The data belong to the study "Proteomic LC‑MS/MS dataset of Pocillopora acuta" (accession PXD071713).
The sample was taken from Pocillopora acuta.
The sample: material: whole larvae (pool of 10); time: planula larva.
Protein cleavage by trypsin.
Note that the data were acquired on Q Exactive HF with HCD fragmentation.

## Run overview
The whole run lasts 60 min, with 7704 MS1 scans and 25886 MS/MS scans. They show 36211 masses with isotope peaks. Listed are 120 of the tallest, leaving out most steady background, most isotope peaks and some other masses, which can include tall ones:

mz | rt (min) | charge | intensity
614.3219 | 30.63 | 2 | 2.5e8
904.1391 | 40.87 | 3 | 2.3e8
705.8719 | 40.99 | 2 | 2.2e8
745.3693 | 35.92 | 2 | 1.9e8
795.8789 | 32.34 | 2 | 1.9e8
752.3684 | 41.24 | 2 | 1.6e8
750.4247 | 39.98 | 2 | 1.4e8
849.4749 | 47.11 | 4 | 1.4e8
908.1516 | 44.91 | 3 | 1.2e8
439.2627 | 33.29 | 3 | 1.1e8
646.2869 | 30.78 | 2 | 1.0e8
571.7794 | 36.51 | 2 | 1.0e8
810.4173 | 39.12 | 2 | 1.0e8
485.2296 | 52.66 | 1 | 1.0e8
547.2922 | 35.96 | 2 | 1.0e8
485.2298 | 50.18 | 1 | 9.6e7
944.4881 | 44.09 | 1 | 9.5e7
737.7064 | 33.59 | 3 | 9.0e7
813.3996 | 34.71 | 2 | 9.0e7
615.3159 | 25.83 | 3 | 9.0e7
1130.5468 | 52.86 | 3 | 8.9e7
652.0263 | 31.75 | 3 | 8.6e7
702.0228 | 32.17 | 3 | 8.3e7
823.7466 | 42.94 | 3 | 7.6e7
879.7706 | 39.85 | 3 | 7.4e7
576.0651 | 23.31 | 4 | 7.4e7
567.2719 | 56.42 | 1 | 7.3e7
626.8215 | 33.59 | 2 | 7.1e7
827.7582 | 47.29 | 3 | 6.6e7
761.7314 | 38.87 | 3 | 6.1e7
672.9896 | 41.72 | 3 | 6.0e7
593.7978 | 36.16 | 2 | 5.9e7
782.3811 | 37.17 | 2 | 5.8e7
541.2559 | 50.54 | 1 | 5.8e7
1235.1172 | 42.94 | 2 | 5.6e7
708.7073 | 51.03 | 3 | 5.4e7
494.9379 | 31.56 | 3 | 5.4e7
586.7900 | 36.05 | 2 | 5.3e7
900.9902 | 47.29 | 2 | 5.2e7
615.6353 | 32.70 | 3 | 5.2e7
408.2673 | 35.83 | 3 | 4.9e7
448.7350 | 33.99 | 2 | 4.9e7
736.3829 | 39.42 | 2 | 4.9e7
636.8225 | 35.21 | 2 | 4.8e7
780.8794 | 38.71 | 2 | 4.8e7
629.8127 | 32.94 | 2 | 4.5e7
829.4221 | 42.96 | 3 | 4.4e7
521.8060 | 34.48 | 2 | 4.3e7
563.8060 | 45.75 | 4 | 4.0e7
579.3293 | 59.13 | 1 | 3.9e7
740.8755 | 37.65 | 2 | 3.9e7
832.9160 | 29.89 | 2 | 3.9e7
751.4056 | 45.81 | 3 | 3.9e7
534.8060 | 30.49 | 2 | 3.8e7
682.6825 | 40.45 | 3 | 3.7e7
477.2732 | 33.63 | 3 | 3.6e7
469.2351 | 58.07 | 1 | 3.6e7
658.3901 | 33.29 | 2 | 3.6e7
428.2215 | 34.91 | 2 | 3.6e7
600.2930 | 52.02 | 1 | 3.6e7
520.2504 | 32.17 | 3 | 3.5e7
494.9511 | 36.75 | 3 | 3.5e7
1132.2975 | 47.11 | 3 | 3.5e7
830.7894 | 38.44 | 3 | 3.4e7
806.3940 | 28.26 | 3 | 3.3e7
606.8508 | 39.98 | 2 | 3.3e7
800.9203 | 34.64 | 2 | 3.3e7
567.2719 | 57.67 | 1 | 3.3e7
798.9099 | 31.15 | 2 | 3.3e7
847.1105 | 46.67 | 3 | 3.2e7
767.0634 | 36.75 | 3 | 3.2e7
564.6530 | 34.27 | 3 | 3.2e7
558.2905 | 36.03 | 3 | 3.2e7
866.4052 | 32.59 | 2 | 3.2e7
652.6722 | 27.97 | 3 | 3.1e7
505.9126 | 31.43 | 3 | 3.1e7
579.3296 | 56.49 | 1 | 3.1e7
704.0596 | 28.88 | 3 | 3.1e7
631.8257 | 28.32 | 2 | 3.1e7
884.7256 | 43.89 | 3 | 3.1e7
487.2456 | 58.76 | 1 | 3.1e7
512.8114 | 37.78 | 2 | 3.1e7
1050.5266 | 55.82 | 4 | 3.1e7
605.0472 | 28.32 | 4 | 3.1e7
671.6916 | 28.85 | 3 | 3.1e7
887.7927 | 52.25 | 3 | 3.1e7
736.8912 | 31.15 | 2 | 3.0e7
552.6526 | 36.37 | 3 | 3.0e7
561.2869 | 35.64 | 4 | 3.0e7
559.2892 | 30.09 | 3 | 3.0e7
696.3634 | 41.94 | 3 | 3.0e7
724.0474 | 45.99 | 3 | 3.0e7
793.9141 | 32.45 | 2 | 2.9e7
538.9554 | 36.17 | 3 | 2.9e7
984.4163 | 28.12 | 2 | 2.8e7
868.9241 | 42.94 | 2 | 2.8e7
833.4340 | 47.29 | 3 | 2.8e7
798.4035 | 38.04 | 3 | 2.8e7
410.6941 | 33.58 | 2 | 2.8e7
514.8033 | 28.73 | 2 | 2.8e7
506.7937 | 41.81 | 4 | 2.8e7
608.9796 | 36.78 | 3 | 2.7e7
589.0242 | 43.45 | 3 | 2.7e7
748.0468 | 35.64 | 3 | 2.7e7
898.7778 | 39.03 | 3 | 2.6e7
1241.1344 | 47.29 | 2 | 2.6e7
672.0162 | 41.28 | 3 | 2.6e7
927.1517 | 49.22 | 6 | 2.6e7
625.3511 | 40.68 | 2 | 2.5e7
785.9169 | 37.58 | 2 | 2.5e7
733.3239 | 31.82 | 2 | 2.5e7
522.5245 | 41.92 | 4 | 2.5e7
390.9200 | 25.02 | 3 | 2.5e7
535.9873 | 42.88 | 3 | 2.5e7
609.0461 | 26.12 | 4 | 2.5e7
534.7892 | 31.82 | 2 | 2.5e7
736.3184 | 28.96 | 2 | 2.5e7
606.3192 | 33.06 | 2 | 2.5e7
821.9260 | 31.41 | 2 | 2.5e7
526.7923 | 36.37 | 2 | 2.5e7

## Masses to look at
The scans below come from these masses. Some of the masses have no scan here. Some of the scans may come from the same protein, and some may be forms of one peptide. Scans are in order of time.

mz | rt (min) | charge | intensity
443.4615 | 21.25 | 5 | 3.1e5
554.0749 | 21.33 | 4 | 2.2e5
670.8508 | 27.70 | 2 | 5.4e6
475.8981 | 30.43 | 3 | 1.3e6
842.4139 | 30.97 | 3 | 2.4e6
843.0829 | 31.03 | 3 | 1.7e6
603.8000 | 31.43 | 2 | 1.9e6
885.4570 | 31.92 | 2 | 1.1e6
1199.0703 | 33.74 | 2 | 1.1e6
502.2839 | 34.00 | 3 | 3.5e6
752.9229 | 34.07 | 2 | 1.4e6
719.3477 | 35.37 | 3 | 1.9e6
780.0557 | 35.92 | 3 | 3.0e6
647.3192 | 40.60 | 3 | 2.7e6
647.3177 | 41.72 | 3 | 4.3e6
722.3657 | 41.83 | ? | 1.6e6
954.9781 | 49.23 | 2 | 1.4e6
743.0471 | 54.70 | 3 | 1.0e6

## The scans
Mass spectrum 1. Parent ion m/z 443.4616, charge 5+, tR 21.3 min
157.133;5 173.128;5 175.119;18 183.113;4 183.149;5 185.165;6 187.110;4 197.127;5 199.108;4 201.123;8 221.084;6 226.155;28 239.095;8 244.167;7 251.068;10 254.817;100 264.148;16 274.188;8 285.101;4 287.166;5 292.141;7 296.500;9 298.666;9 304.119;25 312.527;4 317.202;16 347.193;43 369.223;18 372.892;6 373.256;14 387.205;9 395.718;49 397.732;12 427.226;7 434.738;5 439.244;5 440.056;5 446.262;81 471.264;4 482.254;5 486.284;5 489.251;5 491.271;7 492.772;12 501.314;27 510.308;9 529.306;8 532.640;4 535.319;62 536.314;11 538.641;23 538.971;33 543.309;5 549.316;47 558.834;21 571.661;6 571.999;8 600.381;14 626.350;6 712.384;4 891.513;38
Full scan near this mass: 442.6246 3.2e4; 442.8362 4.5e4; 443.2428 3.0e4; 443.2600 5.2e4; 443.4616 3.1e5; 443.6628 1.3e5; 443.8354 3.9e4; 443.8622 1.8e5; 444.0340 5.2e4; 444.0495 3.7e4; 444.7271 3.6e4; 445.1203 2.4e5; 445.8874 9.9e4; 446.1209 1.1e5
Putative peptide: (+42.01)-SGPRRPPPPIPKPGHVQVVR [0.99]
Protein: Osteoclast-stimulating factor 1 (pdam_00000858, A0A3M6TV13, Pocillopora damicornis)
What each peak is: 175.119 -> y_1, 226.155 -> internal PK, 264.148 -> b_7^3, 274.188 -> y_2, 292.141 -> internal PGH, 296.500 -> b_8^3, 298.666 -> b_5^2, 347.193 -> b_6^2, 369.223 -> y_6^2, 372.892 -> y_10^3, 373.256 -> y_3, 387.205 -> b_7-17^2, 395.718 -> b_7^2, 397.732 -> y_7^2, 440.056 -> precursor-17^5, 446.262 -> y_8^2, 492.772 -> b_9^2, 501.314 -> y_4, 510.308 -> y_9^2, 538.641 -> b_15^3, 538.971 -> b_15^3 isotope, 549.316 -> b_10^2, 558.834 -> y_10^2, 571.661 -> b_16^3, 571.999 -> b_16^3 isotope, 600.381 -> y_5, 891.513 -> y_8

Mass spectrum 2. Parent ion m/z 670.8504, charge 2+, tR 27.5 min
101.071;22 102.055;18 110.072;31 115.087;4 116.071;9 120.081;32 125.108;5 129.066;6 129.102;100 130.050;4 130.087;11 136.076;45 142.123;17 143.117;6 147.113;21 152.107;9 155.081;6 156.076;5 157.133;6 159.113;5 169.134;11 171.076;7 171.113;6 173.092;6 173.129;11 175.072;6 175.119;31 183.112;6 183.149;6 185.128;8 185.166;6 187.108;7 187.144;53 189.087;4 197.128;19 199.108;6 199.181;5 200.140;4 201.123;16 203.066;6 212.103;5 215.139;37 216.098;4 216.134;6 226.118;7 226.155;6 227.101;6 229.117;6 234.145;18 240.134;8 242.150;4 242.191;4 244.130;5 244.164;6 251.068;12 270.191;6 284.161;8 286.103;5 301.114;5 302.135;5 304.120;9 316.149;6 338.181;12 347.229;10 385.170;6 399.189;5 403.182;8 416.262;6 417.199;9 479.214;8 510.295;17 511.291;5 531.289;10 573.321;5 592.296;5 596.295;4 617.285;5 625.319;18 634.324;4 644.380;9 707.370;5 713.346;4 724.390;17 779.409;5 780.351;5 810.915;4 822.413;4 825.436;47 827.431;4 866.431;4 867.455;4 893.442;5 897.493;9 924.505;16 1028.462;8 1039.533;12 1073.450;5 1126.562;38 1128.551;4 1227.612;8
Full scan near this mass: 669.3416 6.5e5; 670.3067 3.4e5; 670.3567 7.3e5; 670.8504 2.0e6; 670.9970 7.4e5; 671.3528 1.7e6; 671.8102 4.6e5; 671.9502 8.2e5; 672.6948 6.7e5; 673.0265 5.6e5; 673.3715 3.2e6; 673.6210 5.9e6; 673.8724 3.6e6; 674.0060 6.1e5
Putative peptide: LTSDVTVDYISK [0.99]
Protein: Uncharacterized protein (pdam_00013548, A0A3M6TD29, Pocillopora damicornis)
What each peak is: 129.102 -> y_1-18, 130.087 -> y_1-17, 136.076 -> immonium Y, 147.113 -> y_1, 187.144 -> a_2, 197.128 -> b_2-18, 215.139 -> b_2, 216.134 -> y_2-18, 234.145 -> y_2, 284.161 -> b_3-18, 302.135 -> internal SDV, 316.149 -> internal DVT, 347.229 -> y_3, 399.189 -> b_4-18, 403.182 -> internal TSDV, 417.199 -> b_4, 479.214 -> internal TVDY, 510.295 -> y_4, 625.319 -> y_5, 724.390 -> y_6, 825.436 -> y_7, 924.505 -> y_8, 1039.533 -> y_9, 1126.562 -> y_10, 1227.612 -> y_11

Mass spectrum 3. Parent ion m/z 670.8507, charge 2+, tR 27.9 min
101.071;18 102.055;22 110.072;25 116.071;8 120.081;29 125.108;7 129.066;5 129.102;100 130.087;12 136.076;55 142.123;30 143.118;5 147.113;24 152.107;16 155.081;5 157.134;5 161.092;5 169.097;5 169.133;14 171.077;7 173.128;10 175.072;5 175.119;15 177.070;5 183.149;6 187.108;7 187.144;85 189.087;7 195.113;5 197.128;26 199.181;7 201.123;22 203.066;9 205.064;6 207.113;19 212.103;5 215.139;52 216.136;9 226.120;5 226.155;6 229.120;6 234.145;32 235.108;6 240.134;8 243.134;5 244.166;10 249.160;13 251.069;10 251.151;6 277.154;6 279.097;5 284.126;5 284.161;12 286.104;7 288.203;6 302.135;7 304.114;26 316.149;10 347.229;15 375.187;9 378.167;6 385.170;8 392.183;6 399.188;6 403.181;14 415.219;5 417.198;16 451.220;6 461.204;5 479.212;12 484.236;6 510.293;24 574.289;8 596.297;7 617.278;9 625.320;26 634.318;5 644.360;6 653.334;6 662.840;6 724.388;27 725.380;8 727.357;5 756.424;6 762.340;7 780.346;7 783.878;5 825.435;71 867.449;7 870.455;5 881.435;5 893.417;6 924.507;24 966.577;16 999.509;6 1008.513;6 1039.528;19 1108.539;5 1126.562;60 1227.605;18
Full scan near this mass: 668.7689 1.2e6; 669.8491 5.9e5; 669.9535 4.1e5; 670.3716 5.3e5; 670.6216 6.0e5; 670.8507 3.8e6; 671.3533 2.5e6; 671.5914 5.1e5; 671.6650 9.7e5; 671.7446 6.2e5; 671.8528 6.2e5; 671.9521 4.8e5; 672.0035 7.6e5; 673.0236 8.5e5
The same precursor as scan 2 and at about the same time. Recurring here: scan 2's y_4, y_5, y_6, y_7, y_8, y_9, y_10 and y_11.
Putative peptide: LTSDVTVDYISK [0.99]
Protein: Uncharacterized protein (pdam_00013548, A0A3M6TD29, Pocillopora damicornis)
What each peak is: 129.102 -> y_1-18, 130.087 -> y_1-17, 136.076 -> immonium Y, 147.113 -> y_1, 161.092 -> internal TS-28, 171.077 -> internal TS-18, 173.128 -> internal VT-28, 175.072 -> internal SD-28, 187.144 -> a_2, 189.087 -> internal TS, 197.128 -> b_2-18, 201.123 -> internal VT, 203.066 -> internal SD, 215.139 -> b_2, 216.136 -> y_2-18, 234.145 -> y_2, 249.160 -> internal YI-28, 277.154 -> internal YI, 279.097 -> internal DY, 284.126 -> internal SDV-18, 284.161 -> b_3-18, 286.104 -> internal TSD-18, 302.135 -> internal SDV, 304.114 -> internal TSD, 316.149 -> internal DVT, 347.229 -> y_3, 378.167 -> internal VDY, 392.183 -> internal DYI, 399.188 -> b_4-18, 403.181 -> internal TSDV, 415.219 -> internal DVTV, 417.198 -> b_4, 479.212 -> internal TVDY, 510.293 -> y_4, 625.320 -> y_5, 724.388 -> y_6, 825.435 -> y_7, 924.507 -> y_8, 1039.528 -> y_9, 1126.562 -> y_10, 1227.605 -> y_11

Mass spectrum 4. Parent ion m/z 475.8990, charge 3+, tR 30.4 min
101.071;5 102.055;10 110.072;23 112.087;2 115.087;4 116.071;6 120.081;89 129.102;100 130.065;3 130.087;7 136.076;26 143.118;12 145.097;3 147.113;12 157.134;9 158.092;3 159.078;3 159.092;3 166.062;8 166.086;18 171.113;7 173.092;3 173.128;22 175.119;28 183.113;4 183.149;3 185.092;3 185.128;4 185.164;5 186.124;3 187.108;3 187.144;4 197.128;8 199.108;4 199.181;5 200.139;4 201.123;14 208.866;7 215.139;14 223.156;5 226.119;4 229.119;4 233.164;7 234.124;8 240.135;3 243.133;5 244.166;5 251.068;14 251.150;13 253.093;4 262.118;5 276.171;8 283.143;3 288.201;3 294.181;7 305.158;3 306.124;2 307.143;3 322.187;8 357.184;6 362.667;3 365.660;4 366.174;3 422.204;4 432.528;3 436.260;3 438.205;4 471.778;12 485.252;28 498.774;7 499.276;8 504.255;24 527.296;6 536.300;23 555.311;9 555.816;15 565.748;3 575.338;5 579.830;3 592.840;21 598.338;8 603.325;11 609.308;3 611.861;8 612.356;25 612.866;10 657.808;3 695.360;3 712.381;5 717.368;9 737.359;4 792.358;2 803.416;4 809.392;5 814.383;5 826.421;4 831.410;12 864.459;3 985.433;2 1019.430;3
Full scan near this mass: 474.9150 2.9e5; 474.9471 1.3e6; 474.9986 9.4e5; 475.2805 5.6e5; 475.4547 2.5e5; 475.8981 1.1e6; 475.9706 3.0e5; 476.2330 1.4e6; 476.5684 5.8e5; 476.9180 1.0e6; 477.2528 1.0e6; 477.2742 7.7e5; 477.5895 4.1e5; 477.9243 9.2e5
Putative peptide: unknown

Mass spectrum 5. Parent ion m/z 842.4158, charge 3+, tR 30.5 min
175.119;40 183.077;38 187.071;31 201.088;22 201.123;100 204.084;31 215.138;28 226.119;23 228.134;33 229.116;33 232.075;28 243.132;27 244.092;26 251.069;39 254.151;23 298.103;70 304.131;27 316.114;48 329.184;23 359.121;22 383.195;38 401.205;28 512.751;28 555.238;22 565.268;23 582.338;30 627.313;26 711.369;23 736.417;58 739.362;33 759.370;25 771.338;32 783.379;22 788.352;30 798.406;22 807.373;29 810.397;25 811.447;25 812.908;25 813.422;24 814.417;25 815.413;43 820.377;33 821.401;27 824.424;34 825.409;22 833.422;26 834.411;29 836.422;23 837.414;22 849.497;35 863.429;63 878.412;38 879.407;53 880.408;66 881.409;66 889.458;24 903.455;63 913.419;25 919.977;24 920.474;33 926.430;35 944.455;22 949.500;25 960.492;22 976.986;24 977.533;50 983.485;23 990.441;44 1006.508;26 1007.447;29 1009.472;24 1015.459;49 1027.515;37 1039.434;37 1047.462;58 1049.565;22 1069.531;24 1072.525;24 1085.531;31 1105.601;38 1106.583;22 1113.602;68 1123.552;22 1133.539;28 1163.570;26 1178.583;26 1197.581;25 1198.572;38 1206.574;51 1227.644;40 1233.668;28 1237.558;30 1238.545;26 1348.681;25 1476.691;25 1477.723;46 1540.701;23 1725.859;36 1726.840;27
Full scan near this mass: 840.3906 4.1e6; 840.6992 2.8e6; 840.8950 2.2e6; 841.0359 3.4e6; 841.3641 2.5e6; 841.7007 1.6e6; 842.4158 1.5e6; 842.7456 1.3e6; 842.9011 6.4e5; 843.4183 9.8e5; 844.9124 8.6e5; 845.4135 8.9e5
Putative peptide: IGGEDTNITFEDQQQINTFARK [0.99]
Protein: Prefoldin subunit 4 (PMEA_00000960, A0AAU9VLQ5, Pocillopora meandrina)
What each peak is: 228.134 -> b_3, 555.238 -> b_6-18, 736.417 -> y_6, 739.362 -> y_12^2, 812.908 -> y_13^2, 836.422 -> precursor-18^3, 849.497 -> y_7, 863.429 -> y_14^2, 919.977 -> y_15^2, 920.474 -> y_15^2 isotope, 976.986 -> y_16^2, 1027.515 -> y_17^2, 1105.601 -> y_9, 1197.581 -> y_21-18^2, 1206.574 -> y_21^2, 1233.668 -> y_10, 1348.681 -> y_11, 1477.723 -> y_12, 1725.859 -> y_14

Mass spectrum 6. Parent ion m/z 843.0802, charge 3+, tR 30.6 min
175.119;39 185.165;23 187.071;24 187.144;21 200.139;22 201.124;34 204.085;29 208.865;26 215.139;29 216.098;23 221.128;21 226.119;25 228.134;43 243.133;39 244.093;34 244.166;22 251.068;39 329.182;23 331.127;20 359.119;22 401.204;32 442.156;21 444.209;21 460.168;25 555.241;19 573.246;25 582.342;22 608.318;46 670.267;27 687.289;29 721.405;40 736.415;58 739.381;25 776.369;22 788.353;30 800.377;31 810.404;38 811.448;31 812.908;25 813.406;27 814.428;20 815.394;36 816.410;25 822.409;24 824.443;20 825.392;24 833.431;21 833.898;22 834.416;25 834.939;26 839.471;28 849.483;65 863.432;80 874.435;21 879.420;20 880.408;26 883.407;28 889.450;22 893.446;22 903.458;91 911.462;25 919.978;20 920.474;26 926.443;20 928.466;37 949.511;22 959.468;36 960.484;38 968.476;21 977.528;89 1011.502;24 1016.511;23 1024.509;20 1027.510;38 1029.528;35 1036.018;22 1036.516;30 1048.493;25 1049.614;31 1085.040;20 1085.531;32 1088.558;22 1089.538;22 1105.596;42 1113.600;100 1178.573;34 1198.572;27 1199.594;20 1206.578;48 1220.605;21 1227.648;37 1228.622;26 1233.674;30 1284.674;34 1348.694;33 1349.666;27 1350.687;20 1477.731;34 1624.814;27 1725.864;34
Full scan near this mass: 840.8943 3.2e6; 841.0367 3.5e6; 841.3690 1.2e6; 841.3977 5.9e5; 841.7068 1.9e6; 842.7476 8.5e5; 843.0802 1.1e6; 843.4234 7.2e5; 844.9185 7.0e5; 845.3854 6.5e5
Putative peptide: IGGEDTNITFEDQQQINTFARK with an M+2 precursor [0.99]
Protein: Prefoldin subunit 4 (PMEA_00000960, A0AAU9VLQ5, Pocillopora meandrina)
What each peak is: 200.139 -> a_3, 228.134 -> b_3, 244.093 -> internal GGE, 329.182 -> internal TNI, 331.127 -> internal DTN, 359.119 -> internal GGED, 444.209 -> internal DTNI, 460.168 -> internal EDTN, 555.241 -> b_6-18, 573.246 -> b_6, 670.267 -> b_7-17, 687.289 -> b_7, 736.415 -> y_6, 739.381 -> y_12^2, 800.377 -> b_8, 812.908 -> y_13^2, 813.406 -> y_13^2 isotope, 849.483 -> y_7, 863.432 -> y_14^2, 883.407 -> b_9-18, 911.462 -> y_15-17^2, 919.978 -> y_15^2, 920.474 -> y_15^2 isotope, 968.476 -> y_16-17^2, 1027.510 -> y_17^2, 1048.493 -> b_10, 1085.040 -> y_18^2, 1105.596 -> y_9, 1206.578 -> y_21^2, 1233.674 -> y_10, 1348.694 -> y_11, 1477.731 -> y_12, 1624.814 -> y_13, 1725.864 -> y_14

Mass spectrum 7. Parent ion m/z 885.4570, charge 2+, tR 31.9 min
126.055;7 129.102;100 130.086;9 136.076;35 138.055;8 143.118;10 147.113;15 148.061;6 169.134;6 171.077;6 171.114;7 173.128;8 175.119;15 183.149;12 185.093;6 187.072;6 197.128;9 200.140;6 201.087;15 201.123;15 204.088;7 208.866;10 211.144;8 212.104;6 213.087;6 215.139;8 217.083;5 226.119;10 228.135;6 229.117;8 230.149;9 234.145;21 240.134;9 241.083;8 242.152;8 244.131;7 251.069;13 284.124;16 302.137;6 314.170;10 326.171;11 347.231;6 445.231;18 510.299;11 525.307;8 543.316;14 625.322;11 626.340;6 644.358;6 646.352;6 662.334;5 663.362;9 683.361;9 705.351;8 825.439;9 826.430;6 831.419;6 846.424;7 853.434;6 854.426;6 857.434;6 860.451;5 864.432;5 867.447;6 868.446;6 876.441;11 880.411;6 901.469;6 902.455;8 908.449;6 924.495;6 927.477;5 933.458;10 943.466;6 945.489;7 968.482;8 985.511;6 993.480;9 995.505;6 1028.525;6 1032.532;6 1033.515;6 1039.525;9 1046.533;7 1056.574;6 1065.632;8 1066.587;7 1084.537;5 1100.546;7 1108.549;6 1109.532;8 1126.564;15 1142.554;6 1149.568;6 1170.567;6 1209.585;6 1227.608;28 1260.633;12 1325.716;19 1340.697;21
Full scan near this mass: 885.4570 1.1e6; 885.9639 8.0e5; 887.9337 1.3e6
Relative to scan 3, this peptide measures about 429.21 Da heavier. Shared peaks include that scan's y_3, y_4, y_5, y_7, y_8, y_9, y_10 and y_11. Shifted by that mass: scan 3's b_2 to 644.358 (b_6 here), b_4 to 846.424 (b_8 here).
Putative peptide: (+42.01)-ASTKLTSDVTVDYISK [0.90]
Protein: Uncharacterized protein (pdam_00013548, A0A3M6TD29, Pocillopora damicornis)
What each peak is: 129.102 -> y_1-18, 130.086 -> y_1-17, 136.076 -> immonium Y, 147.113 -> y_1, 201.087 -> b_2, 234.145 -> y_2, 284.124 -> b_3-18, 302.137 -> b_3, 347.231 -> y_3, 510.299 -> y_4, 525.307 -> b_5-18, 543.316 -> b_5, 625.322 -> y_5, 626.340 -> b_6-18, 644.358 -> b_6, 662.334 -> y_12-17^2, 825.439 -> y_7, 846.424 -> b_8, 924.495 -> y_8, 927.477 -> b_9-18, 945.489 -> b_9, 1028.525 -> b_10-18, 1039.525 -> y_9, 1046.533 -> b_10, 1108.549 -> y_10-18, 1109.532 -> y_10-17, 1126.564 -> y_10, 1209.585 -> y_11-18, 1227.608 -> y_11, 1260.633 -> b_12, 1340.697 -> y_12

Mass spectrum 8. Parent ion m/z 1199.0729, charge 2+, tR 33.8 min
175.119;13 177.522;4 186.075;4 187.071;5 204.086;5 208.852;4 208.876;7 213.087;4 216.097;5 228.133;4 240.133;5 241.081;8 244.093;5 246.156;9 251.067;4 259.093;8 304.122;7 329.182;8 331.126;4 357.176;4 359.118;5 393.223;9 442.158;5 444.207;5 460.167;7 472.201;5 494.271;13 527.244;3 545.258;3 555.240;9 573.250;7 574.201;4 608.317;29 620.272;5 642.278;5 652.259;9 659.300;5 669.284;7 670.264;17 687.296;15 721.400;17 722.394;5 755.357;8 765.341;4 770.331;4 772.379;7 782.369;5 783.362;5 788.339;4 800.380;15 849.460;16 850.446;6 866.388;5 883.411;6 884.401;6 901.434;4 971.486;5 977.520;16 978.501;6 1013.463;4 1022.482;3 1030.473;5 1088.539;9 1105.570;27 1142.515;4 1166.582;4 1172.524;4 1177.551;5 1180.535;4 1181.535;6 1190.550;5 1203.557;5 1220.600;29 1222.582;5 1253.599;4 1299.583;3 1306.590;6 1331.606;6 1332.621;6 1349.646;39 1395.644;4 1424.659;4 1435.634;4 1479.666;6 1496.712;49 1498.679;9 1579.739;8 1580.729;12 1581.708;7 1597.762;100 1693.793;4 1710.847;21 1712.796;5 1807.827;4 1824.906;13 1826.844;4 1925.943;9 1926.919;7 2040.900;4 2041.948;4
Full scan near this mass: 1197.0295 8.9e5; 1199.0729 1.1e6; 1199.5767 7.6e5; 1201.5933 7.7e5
Against scan 5, this peptide measures about 128.09 Da lighter. Shared peaks include scan 5's b_3. Shifted by that mass: scan 5's y_6 to 608.317 (y_5 here), y_7 to 721.400 (y_6 here), y_9 to 977.520 (y_8 here), y_10 to 1105.570 (y_9 here), y_11 to 1220.600 (y_10 here).
Putative peptide: IGGEDTNITFEDQQQINTFAR [0.99]
Protein: Prefoldin subunit 4 (PMEA_00000960, A0AAU9VLQ5, Pocillopora meandrina)
What each peak is: 175.119 -> y_1, 187.071 -> internal GE, 216.097 -> internal TN, 228.133 -> b_3, 244.093 -> internal DQ, 246.156 -> y_2, 329.182 -> a_4, 331.126 -> internal DTN, 357.176 -> b_4, 359.118 -> internal GGED, 393.223 -> y_3, 444.207 -> a_5, 460.167 -> internal EDTN, 472.201 -> b_5, 494.271 -> y_4, 545.258 -> a_6, 555.240 -> b_6-18, 573.250 -> b_6, 608.317 -> y_5, 659.300 -> a_7, 669.284 -> b_7-18, 670.264 -> b_7-17, 687.296 -> b_7, 721.400 -> y_6, 772.379 -> a_8, 782.369 -> b_8-18, 783.362 -> b_8-17, 800.380 -> b_8, 849.460 -> y_7, 883.411 -> b_9-18, 884.401 -> b_9-17, 901.434 -> b_9, 977.520 -> y_8, 1030.473 -> b_10-18, 1088.539 -> y_9-17, 1105.570 -> y_9, 1142.515 -> y_20^2, 1177.551 -> b_11, 1190.550 -> precursor-17^2, 1220.600 -> y_10, 1332.621 -> y_11-17, 1349.646 -> y_11, 1479.666 -> y_12-17, 1496.712 -> y_12, 1579.739 -> y_13-18, 1580.729 -> y_13-17, 1597.762 -> y_13, 1710.847 -> y_14, 1824.906 -> y_15, 1925.943 -> y_16

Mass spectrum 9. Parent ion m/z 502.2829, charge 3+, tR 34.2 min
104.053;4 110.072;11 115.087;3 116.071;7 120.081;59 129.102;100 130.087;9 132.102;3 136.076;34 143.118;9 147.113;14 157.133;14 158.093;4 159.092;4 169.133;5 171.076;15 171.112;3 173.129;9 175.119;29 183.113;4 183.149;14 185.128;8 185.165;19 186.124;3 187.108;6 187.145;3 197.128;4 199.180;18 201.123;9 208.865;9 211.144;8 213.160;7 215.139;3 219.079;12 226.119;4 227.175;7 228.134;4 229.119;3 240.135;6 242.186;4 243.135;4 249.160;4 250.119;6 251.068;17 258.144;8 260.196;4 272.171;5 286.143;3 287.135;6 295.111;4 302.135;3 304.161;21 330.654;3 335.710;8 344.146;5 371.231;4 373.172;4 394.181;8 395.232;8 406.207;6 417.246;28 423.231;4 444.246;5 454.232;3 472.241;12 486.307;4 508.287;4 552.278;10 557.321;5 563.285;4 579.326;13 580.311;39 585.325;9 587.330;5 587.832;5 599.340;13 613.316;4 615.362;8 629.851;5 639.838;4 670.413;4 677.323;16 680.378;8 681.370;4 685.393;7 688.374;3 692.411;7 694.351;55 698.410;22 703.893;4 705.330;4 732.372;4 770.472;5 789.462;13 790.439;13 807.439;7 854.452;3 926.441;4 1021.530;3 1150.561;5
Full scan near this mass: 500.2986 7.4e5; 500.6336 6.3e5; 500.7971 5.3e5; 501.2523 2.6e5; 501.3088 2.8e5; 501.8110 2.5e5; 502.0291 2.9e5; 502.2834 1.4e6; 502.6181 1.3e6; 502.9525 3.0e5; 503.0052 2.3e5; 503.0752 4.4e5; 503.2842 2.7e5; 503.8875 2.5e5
Putative peptide: ILKEDVLNYIER [0.99]
Protein: Dihydrolipoamide acetyltransferase component of pyruvate dehydrogenase complex (pdam_00005349, A0A3M6U2U5, Pocillopora damicornis)
What each peak is: 136.076 -> immonium Y, 158.093 -> y_1-17, 169.133 -> b_3-18^2, 175.119 -> y_1, 199.180 -> a_2, 227.175 -> b_2, 287.135 -> y_2-17, 304.161 -> y_2, 344.146 -> internal EDV, 371.231 -> internal LKE, 373.172 -> internal KED, 417.246 -> y_3, 472.241 -> internal KEDV, 563.285 -> y_4-17, 580.311 -> y_4, 599.340 -> b_5, 639.838 -> y_10^2, 670.413 -> a_6, 677.323 -> y_5-17, 694.351 -> y_5, 698.410 -> b_6, 807.439 -> y_6, 1021.530 -> y_8

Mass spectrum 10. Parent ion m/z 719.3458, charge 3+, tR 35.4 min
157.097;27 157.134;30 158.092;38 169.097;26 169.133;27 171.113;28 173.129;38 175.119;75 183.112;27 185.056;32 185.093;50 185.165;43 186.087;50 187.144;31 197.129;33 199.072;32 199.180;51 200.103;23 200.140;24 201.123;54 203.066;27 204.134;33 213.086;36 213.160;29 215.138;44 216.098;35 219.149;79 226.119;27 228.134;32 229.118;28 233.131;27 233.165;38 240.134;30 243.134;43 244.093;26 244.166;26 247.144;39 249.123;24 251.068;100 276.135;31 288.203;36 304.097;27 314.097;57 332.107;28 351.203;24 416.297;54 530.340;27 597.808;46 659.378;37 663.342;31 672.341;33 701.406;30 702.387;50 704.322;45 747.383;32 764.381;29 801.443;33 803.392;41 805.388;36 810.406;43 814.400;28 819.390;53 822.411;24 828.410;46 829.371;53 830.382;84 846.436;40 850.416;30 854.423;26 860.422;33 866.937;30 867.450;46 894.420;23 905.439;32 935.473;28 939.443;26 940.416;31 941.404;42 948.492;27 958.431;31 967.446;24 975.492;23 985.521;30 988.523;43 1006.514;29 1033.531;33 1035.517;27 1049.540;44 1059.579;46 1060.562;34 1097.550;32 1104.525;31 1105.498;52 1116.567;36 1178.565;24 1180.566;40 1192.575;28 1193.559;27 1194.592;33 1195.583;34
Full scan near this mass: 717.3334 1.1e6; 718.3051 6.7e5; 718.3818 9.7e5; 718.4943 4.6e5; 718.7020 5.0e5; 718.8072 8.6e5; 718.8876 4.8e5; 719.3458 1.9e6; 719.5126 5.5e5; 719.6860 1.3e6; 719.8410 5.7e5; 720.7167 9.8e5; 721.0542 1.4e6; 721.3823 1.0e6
Putative peptide: NATNVEQAFMTM(+15.99)AAEIKNR with an M+1 precursor [0.75]; or NATN(+0.98)VEQAFMTM(+15.99)AAEIKNR [0.05]
Protein: Ras-related protein Rab-1A (pdam_00016980, A0A3M6U070, Pocillopora damicornis), if the peptide is right
What each peak is, taking the likeliest candidate: 158.092 -> a_2, 175.119 -> y_1, 186.087 -> b_2, 530.340 -> y_4, 659.378 -> y_5, 819.390 -> y_14-18^2, 948.492 -> y_8, 958.431 -> b_9-17, 1049.540 -> y_9, 1180.566 -> y_10

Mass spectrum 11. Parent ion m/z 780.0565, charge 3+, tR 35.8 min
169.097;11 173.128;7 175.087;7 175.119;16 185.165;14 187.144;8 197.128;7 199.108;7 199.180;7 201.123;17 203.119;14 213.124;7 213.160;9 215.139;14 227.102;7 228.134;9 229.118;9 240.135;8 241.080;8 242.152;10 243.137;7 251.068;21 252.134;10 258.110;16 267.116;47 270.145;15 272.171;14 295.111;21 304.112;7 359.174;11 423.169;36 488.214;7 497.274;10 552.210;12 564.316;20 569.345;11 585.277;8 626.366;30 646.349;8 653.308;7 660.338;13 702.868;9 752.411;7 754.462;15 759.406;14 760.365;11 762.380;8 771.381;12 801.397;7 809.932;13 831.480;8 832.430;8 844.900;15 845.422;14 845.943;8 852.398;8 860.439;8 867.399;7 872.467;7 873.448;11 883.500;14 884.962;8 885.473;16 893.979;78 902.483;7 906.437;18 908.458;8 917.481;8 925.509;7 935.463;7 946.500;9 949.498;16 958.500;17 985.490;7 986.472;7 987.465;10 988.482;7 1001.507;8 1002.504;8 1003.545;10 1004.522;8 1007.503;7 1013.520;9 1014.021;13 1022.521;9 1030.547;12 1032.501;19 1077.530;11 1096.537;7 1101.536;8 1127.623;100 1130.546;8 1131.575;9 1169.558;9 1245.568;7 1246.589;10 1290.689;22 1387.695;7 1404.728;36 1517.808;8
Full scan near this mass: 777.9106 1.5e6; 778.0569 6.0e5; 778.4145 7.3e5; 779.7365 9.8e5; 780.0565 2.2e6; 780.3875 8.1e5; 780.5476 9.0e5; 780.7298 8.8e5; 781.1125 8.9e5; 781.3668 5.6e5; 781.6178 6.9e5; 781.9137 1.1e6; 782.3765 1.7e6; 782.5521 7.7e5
Putative peptide: M(+15.99)FQEPATINYPFEKGPLSPR [0.99]
Protein: 4Fe-4S ferredoxin-type domain-containing protein (pdam_00000288, A0A3M6UIX2, Pocillopora damicornis)
What each peak is: 169.097 -> internal PA, 173.128 -> internal LS-28, 175.119 -> y_1, 187.144 -> internal TI-28, 197.128 -> internal TI-18, 199.108 -> internal EP-28, 201.123 -> internal LS, 215.139 -> internal TI, 227.102 -> internal EP, 228.134 -> y_4-17^2, 252.134 -> internal PAT-18, 258.110 -> internal QE, 267.116 -> a_2, 270.145 -> internal PAT, 272.171 -> y_2, 295.111 -> b_2, 359.174 -> b_3-64, 423.169 -> b_3, 488.214 -> b_4-64, 497.274 -> internal PATIN, 552.210 -> b_4, 564.316 -> y_10^2, 569.345 -> y_5, 626.366 -> y_6, 660.338 -> internal PATINY, 702.868 -> y_12^2, 754.462 -> y_7, 759.406 -> y_13^2, 809.932 -> y_14^2, 883.500 -> y_8, 884.962 -> y_16-18^2, 885.473 -> y_16-17^2, 893.979 -> y_16^2, 949.498 -> y_17-18^2, 958.500 -> y_17^2, 1013.520 -> y_18-18^2, 1014.021 -> y_18-17^2, 1022.521 -> y_18^2, 1127.623 -> y_10, 1290.689 -> y_11, 1387.695 -> y_12-17, 1404.728 -> y_12, 1517.808 -> y_13

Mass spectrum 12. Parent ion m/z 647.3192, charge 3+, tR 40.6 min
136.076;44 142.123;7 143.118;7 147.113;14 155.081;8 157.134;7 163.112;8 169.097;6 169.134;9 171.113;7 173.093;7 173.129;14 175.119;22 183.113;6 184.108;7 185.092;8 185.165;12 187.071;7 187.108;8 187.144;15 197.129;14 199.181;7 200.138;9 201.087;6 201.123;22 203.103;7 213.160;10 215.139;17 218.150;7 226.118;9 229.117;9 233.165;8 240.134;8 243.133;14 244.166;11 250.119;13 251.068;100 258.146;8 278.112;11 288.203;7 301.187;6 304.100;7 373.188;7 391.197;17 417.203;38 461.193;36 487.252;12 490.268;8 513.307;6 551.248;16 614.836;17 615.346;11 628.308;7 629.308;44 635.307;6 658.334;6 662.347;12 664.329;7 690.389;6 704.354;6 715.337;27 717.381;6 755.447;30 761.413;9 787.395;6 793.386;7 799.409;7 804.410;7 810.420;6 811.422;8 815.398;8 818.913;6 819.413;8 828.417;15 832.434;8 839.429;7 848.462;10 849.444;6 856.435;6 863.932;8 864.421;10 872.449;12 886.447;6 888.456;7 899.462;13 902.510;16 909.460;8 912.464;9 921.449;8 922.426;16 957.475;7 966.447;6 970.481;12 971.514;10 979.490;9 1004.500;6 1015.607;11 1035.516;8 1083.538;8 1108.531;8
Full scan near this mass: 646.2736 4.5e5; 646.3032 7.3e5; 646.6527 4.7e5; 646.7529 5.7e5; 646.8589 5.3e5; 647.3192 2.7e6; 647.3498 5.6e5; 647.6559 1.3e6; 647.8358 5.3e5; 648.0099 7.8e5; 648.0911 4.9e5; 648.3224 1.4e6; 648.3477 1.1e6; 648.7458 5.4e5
Putative peptide: NPPGFAFVEFDDLRDAK with an M+2 precursor [0.75]
Protein: RRM domain-containing protein (pdam_00018573, A0A3M6UW63, Pocillopora damicornis), if the peptide is right
What each peak is: 147.113 -> y_1, 184.108 -> a_2, 200.138 -> y_2-18, 201.123 -> y_2-17, 218.150 -> y_2, 704.354 -> y_12-18^2, 717.381 -> y_6, 815.398 -> y_14^2, 863.932 -> y_15^2, 912.464 -> y_16^2, 979.490 -> y_8, 1108.531 -> y_9

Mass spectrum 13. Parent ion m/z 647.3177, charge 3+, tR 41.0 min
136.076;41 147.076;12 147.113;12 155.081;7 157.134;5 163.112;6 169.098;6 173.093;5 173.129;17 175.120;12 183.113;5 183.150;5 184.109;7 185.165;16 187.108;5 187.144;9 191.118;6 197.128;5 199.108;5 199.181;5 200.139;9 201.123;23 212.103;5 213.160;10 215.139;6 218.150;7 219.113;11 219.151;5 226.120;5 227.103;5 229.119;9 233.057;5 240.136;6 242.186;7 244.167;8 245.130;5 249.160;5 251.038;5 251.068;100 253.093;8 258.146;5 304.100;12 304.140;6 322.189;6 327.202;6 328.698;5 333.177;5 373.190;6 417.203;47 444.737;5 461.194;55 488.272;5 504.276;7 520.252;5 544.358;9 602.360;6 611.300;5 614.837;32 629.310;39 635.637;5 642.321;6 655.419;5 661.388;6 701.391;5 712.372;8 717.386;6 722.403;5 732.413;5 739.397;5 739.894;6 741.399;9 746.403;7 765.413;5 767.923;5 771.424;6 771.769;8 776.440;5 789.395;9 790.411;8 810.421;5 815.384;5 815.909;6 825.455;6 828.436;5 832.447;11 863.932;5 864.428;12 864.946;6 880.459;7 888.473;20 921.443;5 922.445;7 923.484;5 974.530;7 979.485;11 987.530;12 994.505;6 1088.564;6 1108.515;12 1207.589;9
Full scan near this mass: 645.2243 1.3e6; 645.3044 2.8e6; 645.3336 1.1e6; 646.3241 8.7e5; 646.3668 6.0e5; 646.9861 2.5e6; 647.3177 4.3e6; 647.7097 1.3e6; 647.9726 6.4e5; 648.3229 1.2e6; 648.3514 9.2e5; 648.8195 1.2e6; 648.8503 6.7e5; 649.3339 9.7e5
Putative peptide: NPPGFAFVEFDDLRDAK with an M+2 precursor [0.90]
Protein: RRM domain-containing protein (pdam_00018573, A0A3M6UW63, Pocillopora damicornis)
What each peak is: 147.113 -> y_1, 184.109 -> a_2, 200.139 -> y_2-18, 201.123 -> y_2-17, 212.103 -> b_2, 218.150 -> y_2, 333.177 -> y_3, 602.360 -> y_5, 717.386 -> y_6, 815.384 -> y_14^2, 863.932 -> y_15^2, 864.428 -> y_15^2 isotope, 979.485 -> y_8, 1108.515 -> y_9, 1207.589 -> y_10

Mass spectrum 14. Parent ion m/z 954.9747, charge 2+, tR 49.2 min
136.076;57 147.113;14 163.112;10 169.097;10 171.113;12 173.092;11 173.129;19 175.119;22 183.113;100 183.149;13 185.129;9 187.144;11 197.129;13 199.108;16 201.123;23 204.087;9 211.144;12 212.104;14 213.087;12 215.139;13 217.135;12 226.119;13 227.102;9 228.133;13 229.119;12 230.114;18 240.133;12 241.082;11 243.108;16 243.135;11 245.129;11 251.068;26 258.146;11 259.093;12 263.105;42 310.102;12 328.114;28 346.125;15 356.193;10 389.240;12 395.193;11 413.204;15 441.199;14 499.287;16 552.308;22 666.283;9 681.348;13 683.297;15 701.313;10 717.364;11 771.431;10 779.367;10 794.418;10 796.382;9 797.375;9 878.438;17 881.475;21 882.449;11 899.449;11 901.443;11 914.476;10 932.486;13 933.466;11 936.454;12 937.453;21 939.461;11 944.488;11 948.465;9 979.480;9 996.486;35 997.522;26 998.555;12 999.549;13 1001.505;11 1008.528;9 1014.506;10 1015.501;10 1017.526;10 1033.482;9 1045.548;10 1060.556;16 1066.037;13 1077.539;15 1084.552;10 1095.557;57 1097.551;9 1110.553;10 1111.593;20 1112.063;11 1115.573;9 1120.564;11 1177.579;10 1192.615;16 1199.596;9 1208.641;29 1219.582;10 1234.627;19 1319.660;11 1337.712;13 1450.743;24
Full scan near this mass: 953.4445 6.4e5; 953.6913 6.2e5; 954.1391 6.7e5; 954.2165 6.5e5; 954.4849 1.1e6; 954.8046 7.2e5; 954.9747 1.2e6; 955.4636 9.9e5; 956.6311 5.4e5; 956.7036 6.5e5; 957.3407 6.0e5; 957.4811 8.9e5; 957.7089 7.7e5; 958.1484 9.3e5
Putative peptide: EESINQIVDSLEYLEK [0.99]
Protein: WASH1 WAHD domain-containing protein (pdam_00016242, A0A3M6UGU8, Pocillopora damicornis)
What each peak is: 136.076 -> immonium Y, 147.113 -> y_1, 241.082 -> b_2-18, 258.146 -> y_2-18, 259.093 -> b_2, 328.114 -> b_3-18, 346.125 -> b_3, 356.193 -> internal INQ, 389.240 -> y_3, 441.199 -> b_4-18, 552.308 -> y_4, 681.348 -> y_5, 683.297 -> b_6-18, 701.313 -> b_6, 717.364 -> y_12-17^2, 796.382 -> b_7-18, 797.375 -> b_7-17, 881.475 -> y_7, 996.486 -> y_8, 1077.539 -> y_9-18, 1095.557 -> y_9, 1208.641 -> y_10, 1319.660 -> y_11-17, 1450.743 -> y_12

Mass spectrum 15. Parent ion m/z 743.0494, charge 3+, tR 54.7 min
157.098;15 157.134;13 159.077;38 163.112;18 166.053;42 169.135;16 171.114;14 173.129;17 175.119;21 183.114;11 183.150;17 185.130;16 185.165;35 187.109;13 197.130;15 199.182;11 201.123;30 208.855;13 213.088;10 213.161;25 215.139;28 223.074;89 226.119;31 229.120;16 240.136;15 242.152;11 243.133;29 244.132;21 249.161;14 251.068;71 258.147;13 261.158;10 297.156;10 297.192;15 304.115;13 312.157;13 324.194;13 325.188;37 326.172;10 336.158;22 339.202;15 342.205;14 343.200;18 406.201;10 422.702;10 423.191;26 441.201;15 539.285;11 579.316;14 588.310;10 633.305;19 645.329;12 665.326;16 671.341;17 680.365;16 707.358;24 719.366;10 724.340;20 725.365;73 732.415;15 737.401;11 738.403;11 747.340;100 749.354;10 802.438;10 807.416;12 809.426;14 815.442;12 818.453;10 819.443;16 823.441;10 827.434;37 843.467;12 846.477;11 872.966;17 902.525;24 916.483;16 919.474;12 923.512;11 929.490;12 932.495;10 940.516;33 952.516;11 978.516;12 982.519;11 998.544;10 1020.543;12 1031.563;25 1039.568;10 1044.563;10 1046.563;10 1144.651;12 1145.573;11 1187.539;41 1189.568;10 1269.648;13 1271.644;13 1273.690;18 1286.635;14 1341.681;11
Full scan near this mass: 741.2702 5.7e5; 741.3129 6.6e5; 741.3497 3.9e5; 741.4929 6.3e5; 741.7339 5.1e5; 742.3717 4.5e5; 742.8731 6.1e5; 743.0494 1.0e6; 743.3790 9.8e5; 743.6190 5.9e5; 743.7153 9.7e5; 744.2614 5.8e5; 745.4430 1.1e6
Putative peptide: RVFDDNPLDDVLFTFGVEK with an M+1 precursor [0.90]
Protein: WSC domain-containing protein (pdam_00011244, A0A3M6U6V8, Pocillopora damicornis)
What each peak is: 258.147 -> y_2-18, 422.702 -> b_7^2, 579.316 -> y_5, 633.305 -> b_5, 680.365 -> y_6, 747.340 -> b_6, 809.426 -> y_7-18, 827.434 -> y_7, 940.516 -> y_8, 1187.539 -> b_10, 1269.648 -> y_11

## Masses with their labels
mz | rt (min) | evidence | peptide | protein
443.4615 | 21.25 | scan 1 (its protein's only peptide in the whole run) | (+42.01)-SGPRRPPPPIPKPGHVQVVR | Osteoclast-stimulating factor 1 (A0A3M6TV13) (rests on one peptide)
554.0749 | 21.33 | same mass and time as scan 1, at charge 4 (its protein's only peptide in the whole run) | (+42.01)-SGPRRPPPPIPKPGHVQVVR | Osteoclast-stimulating factor 1 (A0A3M6TV13) (rests on one peptide)
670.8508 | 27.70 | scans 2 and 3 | LTSDVTVDYISK | Uncharacterized protein (A0A3M6TD29)
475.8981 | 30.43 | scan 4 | unassigned | -
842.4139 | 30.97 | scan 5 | IGGEDTNITFEDQQQINTFARK | Prefoldin subunit 4 (A0AAU9VLQ5)
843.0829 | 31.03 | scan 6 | IGGEDTNITFEDQQQINTFARK with an M+2 precursor | Prefoldin subunit 4 (A0AAU9VLQ5)
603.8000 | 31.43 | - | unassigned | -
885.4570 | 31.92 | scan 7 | (+42.01)-ASTKLTSDVTVDYISK | Uncharacterized protein (A0A3M6TD29)
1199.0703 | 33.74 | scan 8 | IGGEDTNITFEDQQQINTFAR | Prefoldin subunit 4 (A0AAU9VLQ5)
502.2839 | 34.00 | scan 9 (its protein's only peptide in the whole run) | ILKEDVLNYIER | Dihydrolipoamide acetyltransferase component of pyruvate dehydrogenase complex (A0A3M6U2U5) (rests on one peptide)
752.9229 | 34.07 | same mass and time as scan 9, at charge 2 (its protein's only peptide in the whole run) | ILKEDVLNYIER | Dihydrolipoamide acetyltransferase component of pyruvate dehydrogenase complex (A0A3M6U2U5) (rests on one peptide)
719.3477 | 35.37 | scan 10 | NATNVEQAFMTM(+15.99)AAEIKNR with an M+1 precursor (uncertain) | Ras-related protein Rab-1A (A0A3M6U070), if the peptide is right
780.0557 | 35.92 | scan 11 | M(+15.99)FQEPATINYPFEKGPLSPR | 4Fe-4S ferredoxin-type domain-containing protein (A0A3M6UIX2)
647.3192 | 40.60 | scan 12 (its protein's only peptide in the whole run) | NPPGFAFVEFDDLRDAK with an M+2 precursor (uncertain) | RRM domain-containing protein (A0A3M6UW63), if the peptide is right (rests on one peptide)
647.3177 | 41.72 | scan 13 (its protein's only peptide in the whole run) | NPPGFAFVEFDDLRDAK with an M+2 precursor | RRM domain-containing protein (A0A3M6UW63) (rests on one peptide)
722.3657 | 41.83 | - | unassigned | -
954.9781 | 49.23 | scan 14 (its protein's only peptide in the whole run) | EESINQIVDSLEYLEK | WASH1 WAHD domain-containing protein (A0A3M6UGU8) (rests on one peptide)
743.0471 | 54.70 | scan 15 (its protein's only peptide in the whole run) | RVFDDNPLDDVLFTFGVEK with an M+1 precursor | WSC domain-containing protein (A0A3M6U6V8) (rests on one peptide)

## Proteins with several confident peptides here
- Scans 2, 3 and 7: 2 peptides of Uncharacterized protein (pdam_00013548, A0A3M6TD29, Pocillopora damicornis). These scans cover residues 2-17 of its 369 residues.
- Scans 5, 6 and 8: 2 peptides of Prefoldin subunit 4 (PMEA_00000960, A0AAU9VLQ5, Pocillopora meandrina). These scans cover residues 13-34 of its 153 residues.